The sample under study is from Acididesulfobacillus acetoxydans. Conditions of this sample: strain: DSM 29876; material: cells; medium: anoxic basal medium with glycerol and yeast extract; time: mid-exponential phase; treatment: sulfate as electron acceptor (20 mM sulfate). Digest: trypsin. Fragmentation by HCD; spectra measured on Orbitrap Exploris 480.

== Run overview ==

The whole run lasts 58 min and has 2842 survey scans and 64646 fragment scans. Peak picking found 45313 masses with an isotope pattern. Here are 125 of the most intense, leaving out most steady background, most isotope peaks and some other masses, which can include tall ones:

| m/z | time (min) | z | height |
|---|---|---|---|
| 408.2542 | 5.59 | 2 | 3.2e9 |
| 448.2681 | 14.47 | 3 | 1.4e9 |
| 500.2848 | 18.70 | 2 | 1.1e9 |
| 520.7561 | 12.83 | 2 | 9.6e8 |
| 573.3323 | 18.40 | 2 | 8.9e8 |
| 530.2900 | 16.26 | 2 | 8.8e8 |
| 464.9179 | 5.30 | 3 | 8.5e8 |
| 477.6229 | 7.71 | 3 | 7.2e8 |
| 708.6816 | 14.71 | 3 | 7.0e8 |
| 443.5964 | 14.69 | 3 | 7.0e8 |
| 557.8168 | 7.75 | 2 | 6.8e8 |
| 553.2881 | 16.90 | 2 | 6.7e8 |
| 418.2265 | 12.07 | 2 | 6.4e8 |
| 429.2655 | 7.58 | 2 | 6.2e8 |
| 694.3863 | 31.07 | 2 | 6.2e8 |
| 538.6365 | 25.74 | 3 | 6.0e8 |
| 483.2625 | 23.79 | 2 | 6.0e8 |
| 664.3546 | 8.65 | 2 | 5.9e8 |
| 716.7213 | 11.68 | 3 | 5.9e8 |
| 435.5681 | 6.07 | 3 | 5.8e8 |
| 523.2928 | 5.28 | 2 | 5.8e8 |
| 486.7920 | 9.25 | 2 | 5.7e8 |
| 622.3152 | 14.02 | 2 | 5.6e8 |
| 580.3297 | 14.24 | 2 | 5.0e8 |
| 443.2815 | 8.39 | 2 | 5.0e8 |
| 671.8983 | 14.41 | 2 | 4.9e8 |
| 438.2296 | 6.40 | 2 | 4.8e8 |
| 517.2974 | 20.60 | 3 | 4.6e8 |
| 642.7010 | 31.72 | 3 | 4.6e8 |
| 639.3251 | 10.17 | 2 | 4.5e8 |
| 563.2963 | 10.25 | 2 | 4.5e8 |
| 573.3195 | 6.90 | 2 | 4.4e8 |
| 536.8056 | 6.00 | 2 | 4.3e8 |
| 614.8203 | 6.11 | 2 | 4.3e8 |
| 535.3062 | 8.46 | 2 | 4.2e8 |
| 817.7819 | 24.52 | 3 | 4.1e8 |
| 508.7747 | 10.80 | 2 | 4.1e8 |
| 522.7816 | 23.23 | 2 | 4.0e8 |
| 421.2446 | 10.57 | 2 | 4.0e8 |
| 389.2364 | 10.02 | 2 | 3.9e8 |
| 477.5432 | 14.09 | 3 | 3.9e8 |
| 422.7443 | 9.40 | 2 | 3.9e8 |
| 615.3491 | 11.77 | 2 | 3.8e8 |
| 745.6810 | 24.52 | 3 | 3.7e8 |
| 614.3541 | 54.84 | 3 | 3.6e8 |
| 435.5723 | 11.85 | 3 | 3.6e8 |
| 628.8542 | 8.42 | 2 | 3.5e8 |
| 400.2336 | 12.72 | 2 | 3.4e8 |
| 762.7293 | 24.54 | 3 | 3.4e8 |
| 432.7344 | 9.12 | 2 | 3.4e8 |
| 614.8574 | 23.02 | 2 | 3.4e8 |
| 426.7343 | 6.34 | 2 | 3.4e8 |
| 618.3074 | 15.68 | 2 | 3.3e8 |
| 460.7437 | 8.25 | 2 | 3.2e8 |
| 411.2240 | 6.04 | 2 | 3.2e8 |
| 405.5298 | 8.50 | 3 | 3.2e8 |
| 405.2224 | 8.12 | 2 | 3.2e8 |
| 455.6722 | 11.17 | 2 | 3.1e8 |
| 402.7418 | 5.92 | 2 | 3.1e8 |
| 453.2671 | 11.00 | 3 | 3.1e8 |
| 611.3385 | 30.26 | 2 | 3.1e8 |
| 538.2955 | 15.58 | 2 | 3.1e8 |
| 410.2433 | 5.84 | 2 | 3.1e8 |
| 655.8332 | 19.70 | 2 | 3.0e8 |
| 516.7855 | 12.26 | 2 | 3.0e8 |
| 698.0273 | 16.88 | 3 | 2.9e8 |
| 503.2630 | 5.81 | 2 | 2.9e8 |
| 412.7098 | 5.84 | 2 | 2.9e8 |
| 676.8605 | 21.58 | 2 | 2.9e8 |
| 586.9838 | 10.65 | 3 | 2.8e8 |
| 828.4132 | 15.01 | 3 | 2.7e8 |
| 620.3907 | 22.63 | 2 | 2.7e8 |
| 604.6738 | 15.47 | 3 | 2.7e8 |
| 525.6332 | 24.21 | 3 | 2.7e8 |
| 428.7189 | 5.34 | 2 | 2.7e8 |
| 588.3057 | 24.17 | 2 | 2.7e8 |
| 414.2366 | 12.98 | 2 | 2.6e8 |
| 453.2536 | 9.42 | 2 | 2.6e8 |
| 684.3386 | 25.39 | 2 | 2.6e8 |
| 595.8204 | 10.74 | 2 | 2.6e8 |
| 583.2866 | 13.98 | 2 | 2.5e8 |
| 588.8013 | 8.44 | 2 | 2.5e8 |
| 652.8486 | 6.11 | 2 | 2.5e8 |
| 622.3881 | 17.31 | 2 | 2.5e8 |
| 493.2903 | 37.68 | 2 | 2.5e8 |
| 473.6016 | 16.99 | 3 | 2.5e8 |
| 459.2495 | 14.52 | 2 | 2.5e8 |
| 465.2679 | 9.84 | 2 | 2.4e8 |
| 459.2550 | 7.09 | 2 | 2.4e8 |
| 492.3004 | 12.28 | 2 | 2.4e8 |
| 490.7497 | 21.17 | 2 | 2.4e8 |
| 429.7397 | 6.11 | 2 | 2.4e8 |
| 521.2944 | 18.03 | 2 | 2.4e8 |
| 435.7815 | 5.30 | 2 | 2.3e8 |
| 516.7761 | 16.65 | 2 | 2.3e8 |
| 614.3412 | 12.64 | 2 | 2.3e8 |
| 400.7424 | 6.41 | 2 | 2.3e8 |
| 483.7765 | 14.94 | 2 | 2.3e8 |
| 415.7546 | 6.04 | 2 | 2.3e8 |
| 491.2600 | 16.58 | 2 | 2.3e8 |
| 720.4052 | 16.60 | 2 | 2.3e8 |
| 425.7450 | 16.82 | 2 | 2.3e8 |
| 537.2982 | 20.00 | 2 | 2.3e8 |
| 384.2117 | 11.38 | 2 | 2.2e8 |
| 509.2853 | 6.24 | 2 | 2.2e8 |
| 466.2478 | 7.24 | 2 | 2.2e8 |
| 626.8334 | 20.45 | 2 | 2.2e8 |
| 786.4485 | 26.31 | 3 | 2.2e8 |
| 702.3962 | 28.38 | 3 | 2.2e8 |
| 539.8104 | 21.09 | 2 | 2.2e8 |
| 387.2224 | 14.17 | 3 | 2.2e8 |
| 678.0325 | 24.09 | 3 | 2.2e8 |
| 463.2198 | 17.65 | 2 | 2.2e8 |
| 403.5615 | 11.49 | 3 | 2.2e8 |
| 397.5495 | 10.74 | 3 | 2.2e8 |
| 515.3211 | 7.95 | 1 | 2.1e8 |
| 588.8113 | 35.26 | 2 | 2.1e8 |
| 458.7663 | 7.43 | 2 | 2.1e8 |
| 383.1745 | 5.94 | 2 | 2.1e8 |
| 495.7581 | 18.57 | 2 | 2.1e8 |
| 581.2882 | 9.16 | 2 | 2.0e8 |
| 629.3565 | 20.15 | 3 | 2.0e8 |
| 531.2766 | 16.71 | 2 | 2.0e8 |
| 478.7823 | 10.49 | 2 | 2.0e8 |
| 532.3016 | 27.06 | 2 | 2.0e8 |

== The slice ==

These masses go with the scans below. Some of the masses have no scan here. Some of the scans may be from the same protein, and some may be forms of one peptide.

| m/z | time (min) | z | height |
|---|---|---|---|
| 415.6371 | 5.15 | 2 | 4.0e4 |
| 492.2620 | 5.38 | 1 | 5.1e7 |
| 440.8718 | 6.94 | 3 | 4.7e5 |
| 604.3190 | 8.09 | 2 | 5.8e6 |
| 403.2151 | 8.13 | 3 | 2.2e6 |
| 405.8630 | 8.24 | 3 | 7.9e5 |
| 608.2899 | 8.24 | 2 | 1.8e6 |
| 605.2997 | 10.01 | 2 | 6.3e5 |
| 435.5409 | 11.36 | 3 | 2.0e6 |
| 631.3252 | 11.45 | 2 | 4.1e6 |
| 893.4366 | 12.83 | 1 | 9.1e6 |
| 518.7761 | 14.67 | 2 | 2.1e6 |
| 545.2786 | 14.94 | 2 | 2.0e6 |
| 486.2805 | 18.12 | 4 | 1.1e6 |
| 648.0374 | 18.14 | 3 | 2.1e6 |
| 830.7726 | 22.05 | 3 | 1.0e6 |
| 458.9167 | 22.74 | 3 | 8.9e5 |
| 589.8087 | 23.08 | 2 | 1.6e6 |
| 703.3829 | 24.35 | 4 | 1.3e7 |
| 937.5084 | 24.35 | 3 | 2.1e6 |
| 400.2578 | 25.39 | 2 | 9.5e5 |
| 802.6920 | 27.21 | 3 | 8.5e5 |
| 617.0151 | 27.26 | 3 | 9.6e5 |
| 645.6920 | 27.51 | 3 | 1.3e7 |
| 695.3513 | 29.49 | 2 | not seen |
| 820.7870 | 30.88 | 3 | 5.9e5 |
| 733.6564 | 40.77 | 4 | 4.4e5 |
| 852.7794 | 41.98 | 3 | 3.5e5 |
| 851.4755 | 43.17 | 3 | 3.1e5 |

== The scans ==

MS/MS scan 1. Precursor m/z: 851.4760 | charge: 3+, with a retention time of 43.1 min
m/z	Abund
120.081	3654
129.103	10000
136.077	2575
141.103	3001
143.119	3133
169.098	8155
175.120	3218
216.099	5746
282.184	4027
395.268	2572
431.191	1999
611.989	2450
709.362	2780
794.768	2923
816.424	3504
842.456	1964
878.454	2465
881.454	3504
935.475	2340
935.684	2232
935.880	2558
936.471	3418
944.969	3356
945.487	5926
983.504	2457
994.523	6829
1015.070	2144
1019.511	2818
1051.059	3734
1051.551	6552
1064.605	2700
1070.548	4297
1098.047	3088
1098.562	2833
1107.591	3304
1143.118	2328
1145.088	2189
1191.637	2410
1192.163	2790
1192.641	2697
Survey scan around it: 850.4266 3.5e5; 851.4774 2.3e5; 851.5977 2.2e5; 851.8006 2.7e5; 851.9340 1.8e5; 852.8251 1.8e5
Ranked matches:
* GIPALIVQEVFDSAGRGQPEIVEK: 90%
Protein: Threonine synthase (DEACI_0848, A0A8S0XAP4)
Labelled peaks: 120.081 imm. F; 129.103 y1-H2O; 143.119 a2; 216.099 int(SAG); 395.268 int(IPAL); 816.424 y15++; 842.456 y7; 936.471 y17-NH3++; 944.969 y17++; 994.523 y18++; 1051.059 y19++; 1107.591 y20++; 1143.118 y21++; 1191.637 y22++

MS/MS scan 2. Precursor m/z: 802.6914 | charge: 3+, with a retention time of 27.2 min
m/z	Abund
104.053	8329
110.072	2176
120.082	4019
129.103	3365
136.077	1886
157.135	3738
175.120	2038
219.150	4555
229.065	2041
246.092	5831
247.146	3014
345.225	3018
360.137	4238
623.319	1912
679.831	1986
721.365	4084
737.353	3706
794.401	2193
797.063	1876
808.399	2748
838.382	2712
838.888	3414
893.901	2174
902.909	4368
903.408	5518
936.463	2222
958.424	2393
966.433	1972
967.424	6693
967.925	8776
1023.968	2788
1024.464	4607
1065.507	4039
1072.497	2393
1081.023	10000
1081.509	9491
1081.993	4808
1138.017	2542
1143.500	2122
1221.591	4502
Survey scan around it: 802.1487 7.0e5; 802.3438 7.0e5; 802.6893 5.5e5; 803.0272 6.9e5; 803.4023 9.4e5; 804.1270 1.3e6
Ranked matches:
* MNNLEEMADHGVEQANYDAVR: 99%
Protein: Transcriptional regulator Spx (DEACI_0914, A0A8S0WEM1)
Labelled peaks: 104.053 imm. M; 110.072 imm. H; 136.077 imm. Y; 175.120 y1; 229.065 b2-NH3; 246.092 b2; 345.225 y3; 360.137 b3; 623.319 y5; 679.831 y12++; 737.353 y6; 808.399 y7; 838.382 y15++; 838.888 y15++ iso1; 893.901 y16-H2O++; 902.909 y16++; 903.408 y16++ iso1; 936.463 y8; 958.424 y17-H2O++; 967.424 y17++; 967.925 y17++ iso1; 1023.968 y18++; 1024.464 y18++ iso1; 1065.507 y9; 1138.017 y20++; 1221.591 y11

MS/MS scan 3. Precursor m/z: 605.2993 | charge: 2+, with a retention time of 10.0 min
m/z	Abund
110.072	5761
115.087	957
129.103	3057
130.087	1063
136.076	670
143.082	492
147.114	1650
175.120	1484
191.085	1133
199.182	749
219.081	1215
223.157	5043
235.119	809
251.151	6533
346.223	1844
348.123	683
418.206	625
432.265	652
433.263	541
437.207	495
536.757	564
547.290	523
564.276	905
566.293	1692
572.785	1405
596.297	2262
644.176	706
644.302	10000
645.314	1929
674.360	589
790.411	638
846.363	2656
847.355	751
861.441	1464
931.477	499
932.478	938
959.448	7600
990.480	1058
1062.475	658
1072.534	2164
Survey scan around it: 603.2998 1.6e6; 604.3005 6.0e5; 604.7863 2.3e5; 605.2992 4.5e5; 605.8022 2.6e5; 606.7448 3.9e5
Ranked matches:
* HLLSDPENER: 99%
Protein: GIY-YIG nuclease superfamily (DEACI_1956, A0A8S0WGY0)
Labelled peaks: 110.072 imm. H; 175.120 y1; 223.157 a2; 251.151 b2; 346.223 b3-H2O; 418.206 y3; 566.293 b5; 596.297 parent-H2O++; 644.302 y5; 846.363 y7; 959.448 y8; 1072.534 y9

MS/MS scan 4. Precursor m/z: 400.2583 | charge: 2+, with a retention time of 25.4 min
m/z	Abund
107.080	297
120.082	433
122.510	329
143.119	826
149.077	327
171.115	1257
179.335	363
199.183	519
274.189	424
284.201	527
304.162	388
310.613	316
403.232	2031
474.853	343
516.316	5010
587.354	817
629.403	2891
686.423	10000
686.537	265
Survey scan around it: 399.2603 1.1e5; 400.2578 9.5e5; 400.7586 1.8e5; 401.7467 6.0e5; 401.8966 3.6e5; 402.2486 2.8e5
Ranked matches:
* LGLLERV: 99%
Protein: Aldehyde ferredoxin oxidoreductase, domain 2 (DEACI_3336, A0A8S0XZY4)
Labelled peaks: 143.119 a2; 171.115 b2; 274.189 y2; 284.201 b3; 403.232 y3; 516.316 y4; 629.403 y5; 686.423 y6

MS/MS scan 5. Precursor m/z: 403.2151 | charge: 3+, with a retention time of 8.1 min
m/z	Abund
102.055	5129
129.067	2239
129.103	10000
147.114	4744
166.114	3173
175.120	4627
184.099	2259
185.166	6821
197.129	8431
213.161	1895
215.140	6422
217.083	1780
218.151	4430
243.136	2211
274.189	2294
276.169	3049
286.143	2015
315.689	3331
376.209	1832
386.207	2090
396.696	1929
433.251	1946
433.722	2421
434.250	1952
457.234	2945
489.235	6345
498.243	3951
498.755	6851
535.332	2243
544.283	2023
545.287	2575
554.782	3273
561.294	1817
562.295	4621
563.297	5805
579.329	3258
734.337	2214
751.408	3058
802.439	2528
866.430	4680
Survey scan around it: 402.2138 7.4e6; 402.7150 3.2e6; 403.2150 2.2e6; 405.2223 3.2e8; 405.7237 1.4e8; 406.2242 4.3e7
Ranked matches:
* VLEDSEIM(ox)KK: 99%
Protein: Cell shape-determining protein MreB (mreB, A0A8S0W1K4)
Labelled peaks: 102.055 imm. E; 129.103 y1-H2O; 147.114 y1; 185.166 a2; 213.161 b2; 376.209 y6++; 433.722 y7++; 457.234 b4; 489.235 y8-H2O++; 498.243 y8++; 535.332 y4; 554.782 y9++; 751.408 y6; 802.439 y7-CH4SO; 866.430 y7

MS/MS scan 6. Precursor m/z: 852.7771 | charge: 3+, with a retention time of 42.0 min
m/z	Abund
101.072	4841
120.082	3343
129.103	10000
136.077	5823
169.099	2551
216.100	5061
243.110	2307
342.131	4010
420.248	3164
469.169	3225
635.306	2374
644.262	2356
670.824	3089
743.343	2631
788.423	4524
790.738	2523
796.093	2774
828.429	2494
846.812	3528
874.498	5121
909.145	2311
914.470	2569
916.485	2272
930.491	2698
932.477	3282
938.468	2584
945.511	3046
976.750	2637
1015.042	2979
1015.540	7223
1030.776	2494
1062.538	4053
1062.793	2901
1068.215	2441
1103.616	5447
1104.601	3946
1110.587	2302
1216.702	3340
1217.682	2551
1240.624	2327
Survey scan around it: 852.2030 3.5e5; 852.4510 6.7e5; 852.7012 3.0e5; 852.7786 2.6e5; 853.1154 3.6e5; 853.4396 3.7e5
Ranked matches:
* QNGDASAVQAAQQALTQAQAALTTAK: 90%
Protein: Biotin-lipoyl like (DEACI_0136, A0A8S0X2V0)
Labelled peaks: 101.072 a1; 129.103 y1-H2O; 243.110 b2; 420.248 y4; 469.169 b5-NH3; 644.262 b7; 743.343 b8; 874.498 y9; 1103.616 y11; 1216.702 y12

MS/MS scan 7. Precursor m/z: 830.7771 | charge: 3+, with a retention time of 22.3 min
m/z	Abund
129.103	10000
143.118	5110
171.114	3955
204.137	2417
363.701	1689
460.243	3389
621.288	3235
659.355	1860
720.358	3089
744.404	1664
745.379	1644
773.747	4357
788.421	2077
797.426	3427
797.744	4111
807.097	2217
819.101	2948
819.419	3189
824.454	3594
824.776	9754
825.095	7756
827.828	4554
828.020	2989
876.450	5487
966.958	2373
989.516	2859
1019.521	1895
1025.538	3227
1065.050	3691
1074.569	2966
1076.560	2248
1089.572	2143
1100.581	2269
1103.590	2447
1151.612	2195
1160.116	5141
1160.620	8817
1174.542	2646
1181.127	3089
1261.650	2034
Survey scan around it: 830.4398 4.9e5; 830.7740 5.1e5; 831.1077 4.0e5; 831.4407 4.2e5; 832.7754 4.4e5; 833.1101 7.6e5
Ranked matches:
* AVNGVN(deam)FRLEKGQSLGVVGESGSGK: 30%
* AVNGVNFR(cit)LEKGQSLGVVGESGSGK: 25%
* AVNGVNFRLEKGQ(deam)SLGVVGESGSGK: 15%
* AVNGVNFRLEKGQSLGVVGESGSGK as its M+1 isotope: 10%
* none of these: 20%
Protein: ABC transporter (DEACI_2836, A0A8S0VXQ4), if the peptide is right
Labelled peaks for the leading candidate: 129.103 y1-H2O; 143.118 a2; 171.114 b2; 204.137 y2; 621.288 y7; 720.358 y8; 807.097 y24+++; 819.419 y9; 824.776 parent-H2O+++; 825.095 parent-NH3+++; 876.450 y10; 1025.538 y20++; 1076.560 y12; 1100.581 b22++; 1103.590 y22++; 1151.612 y23-H2O++; 1160.620 y23++; 1261.650 y14

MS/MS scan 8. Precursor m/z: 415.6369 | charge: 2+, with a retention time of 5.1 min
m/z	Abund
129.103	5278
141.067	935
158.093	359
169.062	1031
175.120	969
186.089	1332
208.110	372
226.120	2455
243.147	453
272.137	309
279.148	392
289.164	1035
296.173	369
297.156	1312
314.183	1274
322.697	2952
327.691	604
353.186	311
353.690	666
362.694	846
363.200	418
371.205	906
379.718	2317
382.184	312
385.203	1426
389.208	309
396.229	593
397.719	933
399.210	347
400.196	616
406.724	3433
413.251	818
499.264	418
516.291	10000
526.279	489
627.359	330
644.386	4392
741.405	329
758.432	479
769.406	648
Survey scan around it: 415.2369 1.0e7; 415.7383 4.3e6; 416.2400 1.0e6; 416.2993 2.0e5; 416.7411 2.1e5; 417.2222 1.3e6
Ranked matches: no confident match
Seems to contain ions of: ANKVQNR/2 at m/z 415.24, with 175.120 y1; 186.089 b2; 289.164 y2; 314.183 b3; 413.251 b4; 516.291 y4; 644.386 y5; 758.432 y6

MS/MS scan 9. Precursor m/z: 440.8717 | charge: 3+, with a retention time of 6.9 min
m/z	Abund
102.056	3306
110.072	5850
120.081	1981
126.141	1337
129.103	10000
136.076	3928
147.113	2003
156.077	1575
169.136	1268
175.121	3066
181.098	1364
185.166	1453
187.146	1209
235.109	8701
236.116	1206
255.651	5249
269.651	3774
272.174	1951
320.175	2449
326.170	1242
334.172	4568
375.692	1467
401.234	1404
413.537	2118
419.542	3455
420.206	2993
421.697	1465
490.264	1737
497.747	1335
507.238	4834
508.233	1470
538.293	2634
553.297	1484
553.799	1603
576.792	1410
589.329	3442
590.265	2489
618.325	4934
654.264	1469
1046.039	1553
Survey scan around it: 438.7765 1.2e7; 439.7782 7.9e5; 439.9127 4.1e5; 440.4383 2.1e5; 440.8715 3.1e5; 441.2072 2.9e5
Ranked matches:
* RFPHEM(ox)SGGMR: 99%
Protein: ABC transporter (DEACI_2836, A0A8S0VXQ4)
Labelled peaks: 102.056 imm. E; 110.072 imm. H; 120.081 imm. F; 175.121 y1; 269.651 b4++; 334.172 b5++; 401.234 b3; 419.542 parent-CH4SO+++; 420.206 y4; 507.238 y5; 508.233 b9++; 538.293 b4

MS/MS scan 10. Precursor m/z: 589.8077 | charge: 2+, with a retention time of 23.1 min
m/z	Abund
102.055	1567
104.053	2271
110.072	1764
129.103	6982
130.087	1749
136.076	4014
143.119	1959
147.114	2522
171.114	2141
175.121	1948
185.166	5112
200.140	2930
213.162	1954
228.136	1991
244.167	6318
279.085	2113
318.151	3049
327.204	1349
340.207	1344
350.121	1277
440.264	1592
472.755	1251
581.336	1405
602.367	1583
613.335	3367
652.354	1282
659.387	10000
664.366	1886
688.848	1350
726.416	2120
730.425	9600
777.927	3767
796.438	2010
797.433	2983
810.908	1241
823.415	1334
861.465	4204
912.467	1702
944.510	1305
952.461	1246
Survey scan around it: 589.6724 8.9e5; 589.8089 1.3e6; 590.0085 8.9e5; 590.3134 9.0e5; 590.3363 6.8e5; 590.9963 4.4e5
Ranked matches:
* GIM(ox)MAGGGSLLR: 99%
Protein: Cell shape-determining protein MreB (mreB, A0A8S0W1K4)
Labelled peaks: 104.053 imm. M; 143.119 a2; 171.114 b2; 175.121 y1; 318.151 b3; 350.121 int(M(ox)MA); 602.367 y6; 659.387 y7; 730.425 y8; 861.465 y9; 944.510 y10-CH4SO
Likely also present: VIRDELEDSYRLMK/3 at m/z 589.64, with 147.114 y1; 213.162 b2; 613.335 b5; 726.416 b6; 797.433 y6; 912.467 y7

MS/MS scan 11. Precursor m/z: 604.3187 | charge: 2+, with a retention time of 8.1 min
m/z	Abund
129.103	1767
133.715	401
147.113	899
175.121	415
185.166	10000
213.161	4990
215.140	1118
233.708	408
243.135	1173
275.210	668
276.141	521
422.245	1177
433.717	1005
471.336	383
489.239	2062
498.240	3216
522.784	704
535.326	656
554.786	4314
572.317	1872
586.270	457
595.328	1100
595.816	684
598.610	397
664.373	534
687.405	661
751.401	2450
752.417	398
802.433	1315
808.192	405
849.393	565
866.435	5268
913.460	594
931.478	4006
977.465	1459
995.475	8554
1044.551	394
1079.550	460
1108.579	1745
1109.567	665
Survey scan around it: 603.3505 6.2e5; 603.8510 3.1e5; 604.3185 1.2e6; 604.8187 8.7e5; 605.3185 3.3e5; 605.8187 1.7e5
The same neutral mass as scan 5, in a different charge state and at about the same time. Shared peaks include scan 5's b2, y1, y4, y6, y7, y7++, y8++ and y9++.
Ranked matches:
* VLEDSEIM(ox)KK: 99%
Protein: Cell shape-determining protein MreB (mreB, A0A8S0W1K4)
Labelled peaks: 129.103 y1-H2O; 147.113 y1; 185.166 a2; 213.161 b2; 215.140 int(LE-CO); 243.135 int(LE); 275.210 y2; 276.141 int(M(ox)K); 422.245 y3; 433.717 y7++; 489.239 y8-H2O++; 498.240 y8++; 522.784 y9-CH4SO++; 535.326 y4; 554.786 y9++; 572.317 parent-CH4SO++; 664.373 y5; 687.405 y6-CH4SO; 751.401 y6; 802.433 y7-CH4SO; 849.393 y7-NH3; 866.435 y7; 931.478 y8-CH4SO; 977.465 y8-H2O; 995.475 y8

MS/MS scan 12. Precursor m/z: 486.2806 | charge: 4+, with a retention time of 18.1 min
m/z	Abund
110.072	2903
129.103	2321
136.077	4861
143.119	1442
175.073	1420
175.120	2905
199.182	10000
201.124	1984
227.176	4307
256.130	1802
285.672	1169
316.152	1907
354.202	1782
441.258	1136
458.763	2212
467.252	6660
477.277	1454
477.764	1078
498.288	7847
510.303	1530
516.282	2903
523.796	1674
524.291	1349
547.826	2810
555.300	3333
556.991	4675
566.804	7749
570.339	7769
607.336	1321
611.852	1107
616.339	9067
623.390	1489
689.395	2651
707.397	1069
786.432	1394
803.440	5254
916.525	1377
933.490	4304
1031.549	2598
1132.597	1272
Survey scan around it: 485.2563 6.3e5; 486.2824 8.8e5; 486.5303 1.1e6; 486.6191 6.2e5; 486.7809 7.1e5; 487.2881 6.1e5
Ranked matches:
* SSVPGKNIIIPEHPGQIR: 90%
Protein: Threonine synthase (DEACI_0848, A0A8S0XAP4)
Labelled peaks: 110.072 imm. H; 175.073 b2; 175.120 y1; 256.130 b3-H2O; 285.672 y5++; 354.202 y6++; 467.252 y8++; 510.303 int(PGKNI); 523.796 y9++; 556.991 y15+++; 570.339 y5; 623.390 int(PGKNII); 707.397 y6; 933.490 y8
Likely also present: LIVTDINSEAVKR/3 at m/z 486.62, with 227.176 b2; 689.395 y6; 803.440 y7; 916.525 y8; 1031.549 y9; 1132.597 y10

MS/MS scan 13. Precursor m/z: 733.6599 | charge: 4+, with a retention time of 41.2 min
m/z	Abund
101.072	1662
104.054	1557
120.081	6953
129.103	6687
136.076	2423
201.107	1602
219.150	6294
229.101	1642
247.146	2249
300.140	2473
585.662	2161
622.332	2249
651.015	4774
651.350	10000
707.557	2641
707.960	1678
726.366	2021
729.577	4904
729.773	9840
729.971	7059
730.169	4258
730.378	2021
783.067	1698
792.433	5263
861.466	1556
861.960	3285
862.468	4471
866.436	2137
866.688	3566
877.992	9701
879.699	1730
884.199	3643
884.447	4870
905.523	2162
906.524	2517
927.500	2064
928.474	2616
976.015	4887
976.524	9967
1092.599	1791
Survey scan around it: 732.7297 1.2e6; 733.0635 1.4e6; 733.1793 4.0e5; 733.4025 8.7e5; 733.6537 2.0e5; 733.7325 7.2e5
Ranked matches: not identified

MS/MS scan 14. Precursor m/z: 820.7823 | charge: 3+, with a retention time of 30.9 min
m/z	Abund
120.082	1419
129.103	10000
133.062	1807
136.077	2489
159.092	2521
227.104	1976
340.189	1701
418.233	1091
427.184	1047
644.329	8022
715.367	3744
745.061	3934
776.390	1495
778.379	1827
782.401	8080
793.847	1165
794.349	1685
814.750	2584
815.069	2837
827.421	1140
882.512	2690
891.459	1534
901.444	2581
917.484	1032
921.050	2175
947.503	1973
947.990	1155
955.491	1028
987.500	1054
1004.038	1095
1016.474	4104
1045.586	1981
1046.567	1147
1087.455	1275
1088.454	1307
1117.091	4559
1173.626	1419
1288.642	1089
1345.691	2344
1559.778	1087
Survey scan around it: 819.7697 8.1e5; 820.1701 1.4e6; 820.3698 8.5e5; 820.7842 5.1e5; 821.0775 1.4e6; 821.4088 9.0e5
Ranked matches:
* KVPEILQAGTAQEVKEKMGALGY: 60%
* none of these: 40%
Protein: Phosphoenolpyruvate-protein phosphotransferase (DEACI_0757, A0A8S0XV93), if the peptide is right
Labelled peaks: 136.077 imm. Y; 745.061 y21+++; 782.401 y15-H2O++; 947.503 y18++; 1004.038 y19++; 1046.567 b20-NH3++; 1117.091 y21++
Likely also present: VDLVAREVYGADGVDWAPEAEAK/3 at m/z 820.74, with 644.329 y6; 715.367 y7; 901.444 y8; 1016.474 y9; 1173.626 b11; 1559.778 b15

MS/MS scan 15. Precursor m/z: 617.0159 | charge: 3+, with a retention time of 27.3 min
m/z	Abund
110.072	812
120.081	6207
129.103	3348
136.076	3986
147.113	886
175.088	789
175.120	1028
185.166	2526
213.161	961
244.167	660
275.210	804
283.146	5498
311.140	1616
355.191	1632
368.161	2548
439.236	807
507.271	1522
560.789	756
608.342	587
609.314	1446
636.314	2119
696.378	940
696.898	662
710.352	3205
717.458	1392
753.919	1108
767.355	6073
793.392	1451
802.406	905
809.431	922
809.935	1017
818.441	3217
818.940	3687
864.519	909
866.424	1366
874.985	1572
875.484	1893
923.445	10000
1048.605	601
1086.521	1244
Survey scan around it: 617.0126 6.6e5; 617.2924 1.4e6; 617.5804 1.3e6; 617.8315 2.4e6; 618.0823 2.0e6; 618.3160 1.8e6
Ranked matches:
* VLEDSEIMKKISSLQK as its M+1 isotope: 75%
* none of these: 25%
Protein: Cell shape-determining protein MreB (mreB, A0A8S0W1K4), if the peptide is right
Labelled peaks: 129.103 y1-H2O; 147.113 y1; 185.166 a2; 213.161 b2; 753.919 y13++; 809.431 y14-H2O++; 809.935 y14-NH3++; 818.441 y14++; 818.940 y14++ iso1; 874.985 y15++; 875.484 y15++ iso1

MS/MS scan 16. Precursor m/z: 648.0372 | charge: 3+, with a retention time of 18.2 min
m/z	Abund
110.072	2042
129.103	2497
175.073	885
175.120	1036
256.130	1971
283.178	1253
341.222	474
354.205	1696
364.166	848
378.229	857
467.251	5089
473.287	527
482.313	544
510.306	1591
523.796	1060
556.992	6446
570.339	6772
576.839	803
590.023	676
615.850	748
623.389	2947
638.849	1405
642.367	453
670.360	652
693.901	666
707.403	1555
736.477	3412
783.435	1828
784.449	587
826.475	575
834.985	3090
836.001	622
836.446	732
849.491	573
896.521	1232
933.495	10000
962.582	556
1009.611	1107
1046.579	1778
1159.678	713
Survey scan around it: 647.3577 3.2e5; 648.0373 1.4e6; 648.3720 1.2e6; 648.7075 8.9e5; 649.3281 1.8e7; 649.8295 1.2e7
The same neutral mass as scan 12, in a different charge state and at about the same time. Recurring here: scan 12's y1, y5, y6, y6++, y8, y8++, y9++ and y15+++.
Ranked matches:
* SSVPGKNIIIPEHPGQIR: 99%
Protein: Threonine synthase (DEACI_0848, A0A8S0XAP4)
Labelled peaks: 110.072 imm. H; 175.073 b2; 175.120 y1; 256.130 b3-H2O; 283.178 int(PGK); 341.222 int(NII); 354.205 y6++; 364.166 int(PEH); 467.251 y8++; 473.287 y4; 510.306 int(PGKNI); 523.796 y9++; 556.992 y15+++; 570.339 y5; 623.389 int(PGKNII); 642.367 parent-NH3+++; 670.360 b7; 693.901 y12++; 707.403 y6; 783.435 b8; 826.475 y15-NH3++; 834.985 y15++; 836.446 y7; 896.521 b9; 933.495 y8; 1009.611 b10; 1046.579 y9; 1159.678 y10

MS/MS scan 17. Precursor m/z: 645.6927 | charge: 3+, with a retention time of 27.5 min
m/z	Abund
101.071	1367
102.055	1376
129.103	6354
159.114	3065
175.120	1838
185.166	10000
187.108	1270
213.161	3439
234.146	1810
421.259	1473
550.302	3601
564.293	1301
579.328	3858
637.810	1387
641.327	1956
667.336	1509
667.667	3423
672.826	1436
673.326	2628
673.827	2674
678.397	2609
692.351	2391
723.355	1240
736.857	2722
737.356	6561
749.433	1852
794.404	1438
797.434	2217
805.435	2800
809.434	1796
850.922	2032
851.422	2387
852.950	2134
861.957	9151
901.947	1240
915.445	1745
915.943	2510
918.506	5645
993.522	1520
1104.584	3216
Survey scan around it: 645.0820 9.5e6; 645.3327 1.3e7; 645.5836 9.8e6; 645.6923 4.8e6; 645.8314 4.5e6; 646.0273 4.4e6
Relative to scan 5, this peptide measures about 727.43 Da heavier. The peaks in common include that scan's b2. Moved by the same mass, divided by the ion's charge: scan 5's y7++ to 797.434 (y14++ here), y8++ to 861.957 (y15++ here), y9++ to 918.506 (y16++ here).
Ranked matches:
* VLEDSEIMKKISSLQKS: 90%
Protein: Cell shape-determining protein MreB (mreB, A0A8S0W1K4)
Labelled peaks: 101.071 imm. Q; 102.055 imm. E; 185.166 a2; 213.161 b2; 234.146 y2; 797.434 y14++; 852.950 y15-H2O++; 861.957 y15++; 918.506 y16++
Likely also present: PIRPDERDYMAQINEAKEFVR/4 at m/z 645.08, with 175.120 y1; 421.259 y3; 550.302 y4; 579.328 b5; 678.397 y5; 749.433 y6

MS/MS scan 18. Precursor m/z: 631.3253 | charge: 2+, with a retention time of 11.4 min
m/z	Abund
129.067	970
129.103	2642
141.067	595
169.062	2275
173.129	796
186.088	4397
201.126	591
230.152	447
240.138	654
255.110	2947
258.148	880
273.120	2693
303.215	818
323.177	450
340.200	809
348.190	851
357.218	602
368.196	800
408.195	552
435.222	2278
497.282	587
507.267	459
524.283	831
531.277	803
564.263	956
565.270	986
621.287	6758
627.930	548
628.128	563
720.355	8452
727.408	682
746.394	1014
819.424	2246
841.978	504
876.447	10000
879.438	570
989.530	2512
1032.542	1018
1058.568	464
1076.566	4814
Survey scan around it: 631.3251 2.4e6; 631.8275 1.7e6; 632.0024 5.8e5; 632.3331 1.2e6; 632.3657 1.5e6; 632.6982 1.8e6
Ranked matches:
* GQSLGVVGESGSGK: 99%
Protein: ABC transporter (DEACI_2836, A0A8S0VXQ4)
Labelled peaks: 129.103 y1-H2O; 169.062 b2-NH3; 173.129 int(SL-CO); 186.088 b2; 201.126 int(SL); 255.110 b3-H2O; 258.148 int(SLG); 273.120 b3; 348.190 y4; 357.218 int(SLGV); 368.196 b4-H2O; 435.222 y5; 524.283 b6-H2O; 564.263 y6; 621.287 y7; 720.355 y8; 819.424 y9; 876.447 y10; 989.530 y11; 1076.566 y12

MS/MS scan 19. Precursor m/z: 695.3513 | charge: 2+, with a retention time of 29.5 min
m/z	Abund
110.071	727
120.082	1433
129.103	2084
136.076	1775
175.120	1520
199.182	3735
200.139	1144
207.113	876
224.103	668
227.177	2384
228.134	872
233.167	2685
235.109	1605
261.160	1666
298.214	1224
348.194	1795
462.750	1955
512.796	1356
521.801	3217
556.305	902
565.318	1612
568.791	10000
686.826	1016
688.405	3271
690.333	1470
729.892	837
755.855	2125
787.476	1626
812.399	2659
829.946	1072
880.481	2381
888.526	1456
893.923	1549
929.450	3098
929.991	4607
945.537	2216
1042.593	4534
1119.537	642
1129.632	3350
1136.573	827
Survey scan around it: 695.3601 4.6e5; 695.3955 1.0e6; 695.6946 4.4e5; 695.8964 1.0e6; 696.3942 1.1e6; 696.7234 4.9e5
Ranked matches: no confident match

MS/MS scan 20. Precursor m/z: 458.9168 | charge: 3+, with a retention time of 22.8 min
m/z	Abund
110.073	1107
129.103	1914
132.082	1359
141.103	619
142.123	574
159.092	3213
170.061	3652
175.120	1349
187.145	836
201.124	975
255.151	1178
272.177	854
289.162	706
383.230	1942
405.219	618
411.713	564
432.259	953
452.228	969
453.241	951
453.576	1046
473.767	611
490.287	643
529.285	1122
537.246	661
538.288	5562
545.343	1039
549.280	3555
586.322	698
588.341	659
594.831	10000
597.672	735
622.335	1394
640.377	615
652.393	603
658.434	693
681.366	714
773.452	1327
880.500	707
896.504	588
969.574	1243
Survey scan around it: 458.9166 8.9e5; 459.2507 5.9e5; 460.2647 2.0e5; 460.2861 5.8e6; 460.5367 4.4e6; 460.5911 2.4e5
Ranked matches:
* WLERLQPYGGR: 99%
Protein: GIY-YIG nuclease superfamily (DEACI_1956, A0A8S0WGY0)
Labelled peaks: 159.092 imm. W; 175.120 y1; 272.177 a2; 289.162 y3; 405.219 b6-NH3++; 452.228 y4; 453.241 parent-NH3+++; 453.576 parent-NH3+++ iso1; 473.767 y8++; 529.285 y9-H2O++; 538.288 y9++; 549.280 y5; 586.322 y10-NH3++; 594.831 y10++

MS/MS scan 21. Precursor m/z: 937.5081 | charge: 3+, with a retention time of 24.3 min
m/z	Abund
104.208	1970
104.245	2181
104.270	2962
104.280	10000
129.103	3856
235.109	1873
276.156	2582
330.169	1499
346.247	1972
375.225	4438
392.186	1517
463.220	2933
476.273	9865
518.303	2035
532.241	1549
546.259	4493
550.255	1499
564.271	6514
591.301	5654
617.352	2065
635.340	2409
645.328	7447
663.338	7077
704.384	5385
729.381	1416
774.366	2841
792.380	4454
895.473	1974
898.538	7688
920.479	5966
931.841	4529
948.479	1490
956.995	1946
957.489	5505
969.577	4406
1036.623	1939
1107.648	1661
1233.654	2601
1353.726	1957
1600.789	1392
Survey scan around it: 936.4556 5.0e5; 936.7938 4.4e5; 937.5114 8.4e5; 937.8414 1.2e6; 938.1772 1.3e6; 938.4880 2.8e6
Ranked matches:
* GIVVREPSVVAMDMDNKAPLAVGDKAK: 90%
Protein: Cell shape-determining protein MreB (mreB, A0A8S0W1K4)
Labelled peaks: 129.103 y1-H2O; 346.247 y3; 518.303 y5; 617.352 y6; 729.381 y14++; 898.538 y9; 931.841 parent-NH3+++; 948.479 b18-NH3++; 956.995 b18++; 969.577 y10; 1036.623 b10; 1107.648 b11; 1353.726 b13

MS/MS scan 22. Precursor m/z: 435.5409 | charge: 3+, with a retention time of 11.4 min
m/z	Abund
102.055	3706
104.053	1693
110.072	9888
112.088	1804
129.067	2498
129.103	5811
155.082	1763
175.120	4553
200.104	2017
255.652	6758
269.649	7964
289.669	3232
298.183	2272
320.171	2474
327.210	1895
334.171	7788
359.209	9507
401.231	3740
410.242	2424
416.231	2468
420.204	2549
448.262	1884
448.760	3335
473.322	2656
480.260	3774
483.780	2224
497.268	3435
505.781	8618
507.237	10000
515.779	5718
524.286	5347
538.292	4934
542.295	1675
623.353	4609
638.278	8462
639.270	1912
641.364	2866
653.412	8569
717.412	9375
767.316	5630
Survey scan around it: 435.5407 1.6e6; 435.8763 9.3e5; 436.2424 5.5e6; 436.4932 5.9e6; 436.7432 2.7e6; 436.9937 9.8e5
Relative to scan 9, this peptide measures about 15.99 Da lighter. Recurring here: scan 9's b3, b4, b4++, b5++, y1, y4 and y5.
Ranked matches:
* RFPHEMSGGMR: 99%
Protein: ABC transporter (DEACI_2836, A0A8S0VXQ4)
Labelled peaks: 102.055 imm. E; 104.053 imm. M; 110.072 imm. H; 112.088 imm. R-NH3; 175.120 y1; 269.649 b4++; 334.171 b5++; 401.231 b3; 420.204 y4; 507.237 y5; 538.292 b4; 638.278 y6; 767.316 y7

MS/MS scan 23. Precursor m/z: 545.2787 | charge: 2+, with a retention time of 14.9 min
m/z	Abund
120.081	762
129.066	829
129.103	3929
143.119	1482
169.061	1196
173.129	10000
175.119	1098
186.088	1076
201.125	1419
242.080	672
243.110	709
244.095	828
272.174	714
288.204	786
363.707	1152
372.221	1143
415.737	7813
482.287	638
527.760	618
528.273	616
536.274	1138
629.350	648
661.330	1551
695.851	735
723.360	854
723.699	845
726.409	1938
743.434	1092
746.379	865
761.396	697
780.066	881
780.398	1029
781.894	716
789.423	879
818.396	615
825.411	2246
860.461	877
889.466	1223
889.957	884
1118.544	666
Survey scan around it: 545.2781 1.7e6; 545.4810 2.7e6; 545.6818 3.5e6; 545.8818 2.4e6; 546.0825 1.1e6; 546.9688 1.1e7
Ranked matches:
* GSDSPFARPR: 85%
* none of these: 15%
Protein: Cell shape-determining protein MreB (mreB, A0A8S0W1K4)
Labelled peaks: 120.081 imm. F; 175.119 y1; 242.080 b3-H2O; 272.174 y2; 363.707 y6-NH3++; 372.221 y6++; 415.737 y7++; 482.287 y4-NH3; 536.274 parent-H2O++; 629.350 y5-NH3; 726.409 y6-NH3; 743.434 y6

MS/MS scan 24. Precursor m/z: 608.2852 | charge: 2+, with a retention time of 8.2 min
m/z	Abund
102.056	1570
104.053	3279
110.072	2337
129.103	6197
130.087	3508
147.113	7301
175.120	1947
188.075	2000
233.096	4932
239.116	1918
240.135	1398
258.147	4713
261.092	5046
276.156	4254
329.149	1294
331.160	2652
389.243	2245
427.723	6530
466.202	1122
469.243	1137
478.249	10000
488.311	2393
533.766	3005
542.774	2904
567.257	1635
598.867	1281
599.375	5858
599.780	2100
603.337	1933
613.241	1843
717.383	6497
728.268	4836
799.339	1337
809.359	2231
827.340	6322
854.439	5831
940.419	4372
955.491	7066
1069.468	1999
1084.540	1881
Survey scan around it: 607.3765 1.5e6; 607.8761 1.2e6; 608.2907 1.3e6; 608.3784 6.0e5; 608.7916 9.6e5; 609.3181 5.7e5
Ranked matches:
* TEIGSAYM(ox)AEK: 90%
Protein: Cell shape-determining protein MreB (mreB, A0A8S0W1K4)
Labelled peaks: 102.056 imm. E; 104.053 imm. M; 129.103 y1-H2O; 130.087 y1-NH3; 147.113 y1; 258.147 y2-H2O; 276.156 y2; 329.149 y5++; 599.780 parent-NH3++; 940.419 b9; 1069.468 b10

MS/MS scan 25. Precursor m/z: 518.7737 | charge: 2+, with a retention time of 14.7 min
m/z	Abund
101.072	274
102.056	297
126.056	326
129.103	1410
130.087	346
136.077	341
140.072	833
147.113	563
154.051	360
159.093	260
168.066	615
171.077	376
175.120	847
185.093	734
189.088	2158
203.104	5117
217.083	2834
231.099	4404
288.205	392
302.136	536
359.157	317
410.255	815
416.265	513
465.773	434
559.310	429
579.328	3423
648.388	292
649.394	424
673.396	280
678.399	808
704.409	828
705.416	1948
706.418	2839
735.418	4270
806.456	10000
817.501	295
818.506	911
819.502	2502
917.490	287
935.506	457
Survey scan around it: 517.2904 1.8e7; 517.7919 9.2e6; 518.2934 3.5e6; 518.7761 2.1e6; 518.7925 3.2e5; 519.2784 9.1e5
Ranked matches:
* TEAGVYQIR: 90%
Protein: GIY-YIG nuclease superfamily (DEACI_1956, A0A8S0WGY0)
Labelled peaks: 101.072 imm. Q; 102.056 imm. E; 136.077 imm. Y; 175.120 y1; 203.104 a2; 231.099 b2; 288.205 y2; 302.136 b3; 359.157 b4; 416.265 y3; 579.328 y4; 678.399 y5; 735.418 y6; 806.456 y7; 917.490 y8-H2O; 935.506 y8

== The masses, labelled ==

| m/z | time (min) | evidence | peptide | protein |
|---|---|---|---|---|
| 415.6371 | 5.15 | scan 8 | no label | - |
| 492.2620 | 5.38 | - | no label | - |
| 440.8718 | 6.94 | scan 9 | RFPHEM(ox)SGGMR | ABC transporter (A0A8S0VXQ4) |
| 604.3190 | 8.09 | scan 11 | VLEDSEIM(ox)KK | mreB |
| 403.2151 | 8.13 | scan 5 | VLEDSEIM(ox)KK | mreB |
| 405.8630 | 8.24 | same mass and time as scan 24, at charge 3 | TEIGSAYM(ox)AEK | mreB |
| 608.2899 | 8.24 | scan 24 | TEIGSAYM(ox)AEK | mreB |
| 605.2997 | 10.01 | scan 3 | HLLSDPENER | GIY-YIG nuclease superfamily (A0A8S0WGY0) |
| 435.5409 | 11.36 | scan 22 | RFPHEMSGGMR | ABC transporter (A0A8S0VXQ4) |
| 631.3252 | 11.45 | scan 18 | GQSLGVVGESGSGK | ABC transporter (A0A8S0VXQ4) |
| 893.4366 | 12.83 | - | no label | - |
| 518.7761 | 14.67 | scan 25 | TEAGVYQIR | GIY-YIG nuclease superfamily (A0A8S0WGY0) |
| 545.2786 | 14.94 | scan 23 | GSDSPFARPR | mreB |
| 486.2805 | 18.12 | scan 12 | SSVPGKNIIIPEHPGQIR | Threonine synthase (A0A8S0XAP4) |
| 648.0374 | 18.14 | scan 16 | SSVPGKNIIIPEHPGQIR | Threonine synthase (A0A8S0XAP4) |
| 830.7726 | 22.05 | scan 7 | AVNGVN(deam)FRLEKGQSLGVVGESGSGK (only a guess) | ABC transporter (A0A8S0VXQ4), if the peptide is right |
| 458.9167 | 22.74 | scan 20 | WLERLQPYGGR | GIY-YIG nuclease superfamily (A0A8S0WGY0) |
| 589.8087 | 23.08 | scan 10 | GIM(ox)MAGGGSLLR | mreB |
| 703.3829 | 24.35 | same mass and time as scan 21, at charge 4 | GIVVREPSVVAMDMDNKAPLAVGDKAK | mreB |
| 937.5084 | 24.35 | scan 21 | GIVVREPSVVAMDMDNKAPLAVGDKAK | mreB |
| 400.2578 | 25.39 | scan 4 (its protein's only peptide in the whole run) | LGLLERV | Aldehyde ferredoxin oxidoreductase, domain 2 (A0A8S0XZY4) (rests on one peptide) |
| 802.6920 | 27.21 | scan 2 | MNNLEEMADHGVEQANYDAVR | Transcriptional regulator Spx (A0A8S0WEM1) |
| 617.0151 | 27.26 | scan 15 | VLEDSEIMKKISSLQK as its M+1 isotope (uncertain) | mreB, if the peptide is right |
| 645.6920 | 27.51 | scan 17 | VLEDSEIMKKISSLQKS | mreB |
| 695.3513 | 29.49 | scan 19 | no label | - |
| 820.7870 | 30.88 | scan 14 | KVPEILQAGTAQEVKEKMGALGY (uncertain) | Phosphoenolpyruvate-protein phosphotransferase (A0A8S0XV93), if the peptide is right |
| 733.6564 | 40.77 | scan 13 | no label | - |
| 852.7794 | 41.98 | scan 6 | QNGDASAVQAAQQALTQAQAALTTAK | Biotin-lipoyl like (A0A8S0X2V0) |
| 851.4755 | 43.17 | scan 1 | GIPALIVQEVFDSAGRGQPEIVEK | Threonine synthase (A0A8S0XAP4) |

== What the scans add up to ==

- Scans 1, 12 and 16: 2 peptides of Threonine synthase (DEACI_0848, A0A8S0XAP4). These scans cover residues 141-164 and 398-415 of its 472 residues.
- Scans 3, 20 and 25: 3 peptides of GIY-YIG nuclease superfamily (DEACI_1956, A0A8S0WGY0). These scans cover residues 153-162, 333-341 and 417-427 of its 436 residues.
- Scans 5, 10, 11, 17, 21, 23 and 24: 6 peptides of Cell shape-determining protein MreB (mreB, A0A8S0W1K4). These scans cover residues 24-50, 90-99, 210-220, 280-291 and 322-338 of its 338 residues. Scan 15 may belong here too.
- Scans 9, 18 and 22: 2 peptides of ABC transporter (DEACI_2836, A0A8S0VXQ4). These scans cover residues 35-48 and 151-161 of its 323 residues. Scan 7 may belong here too.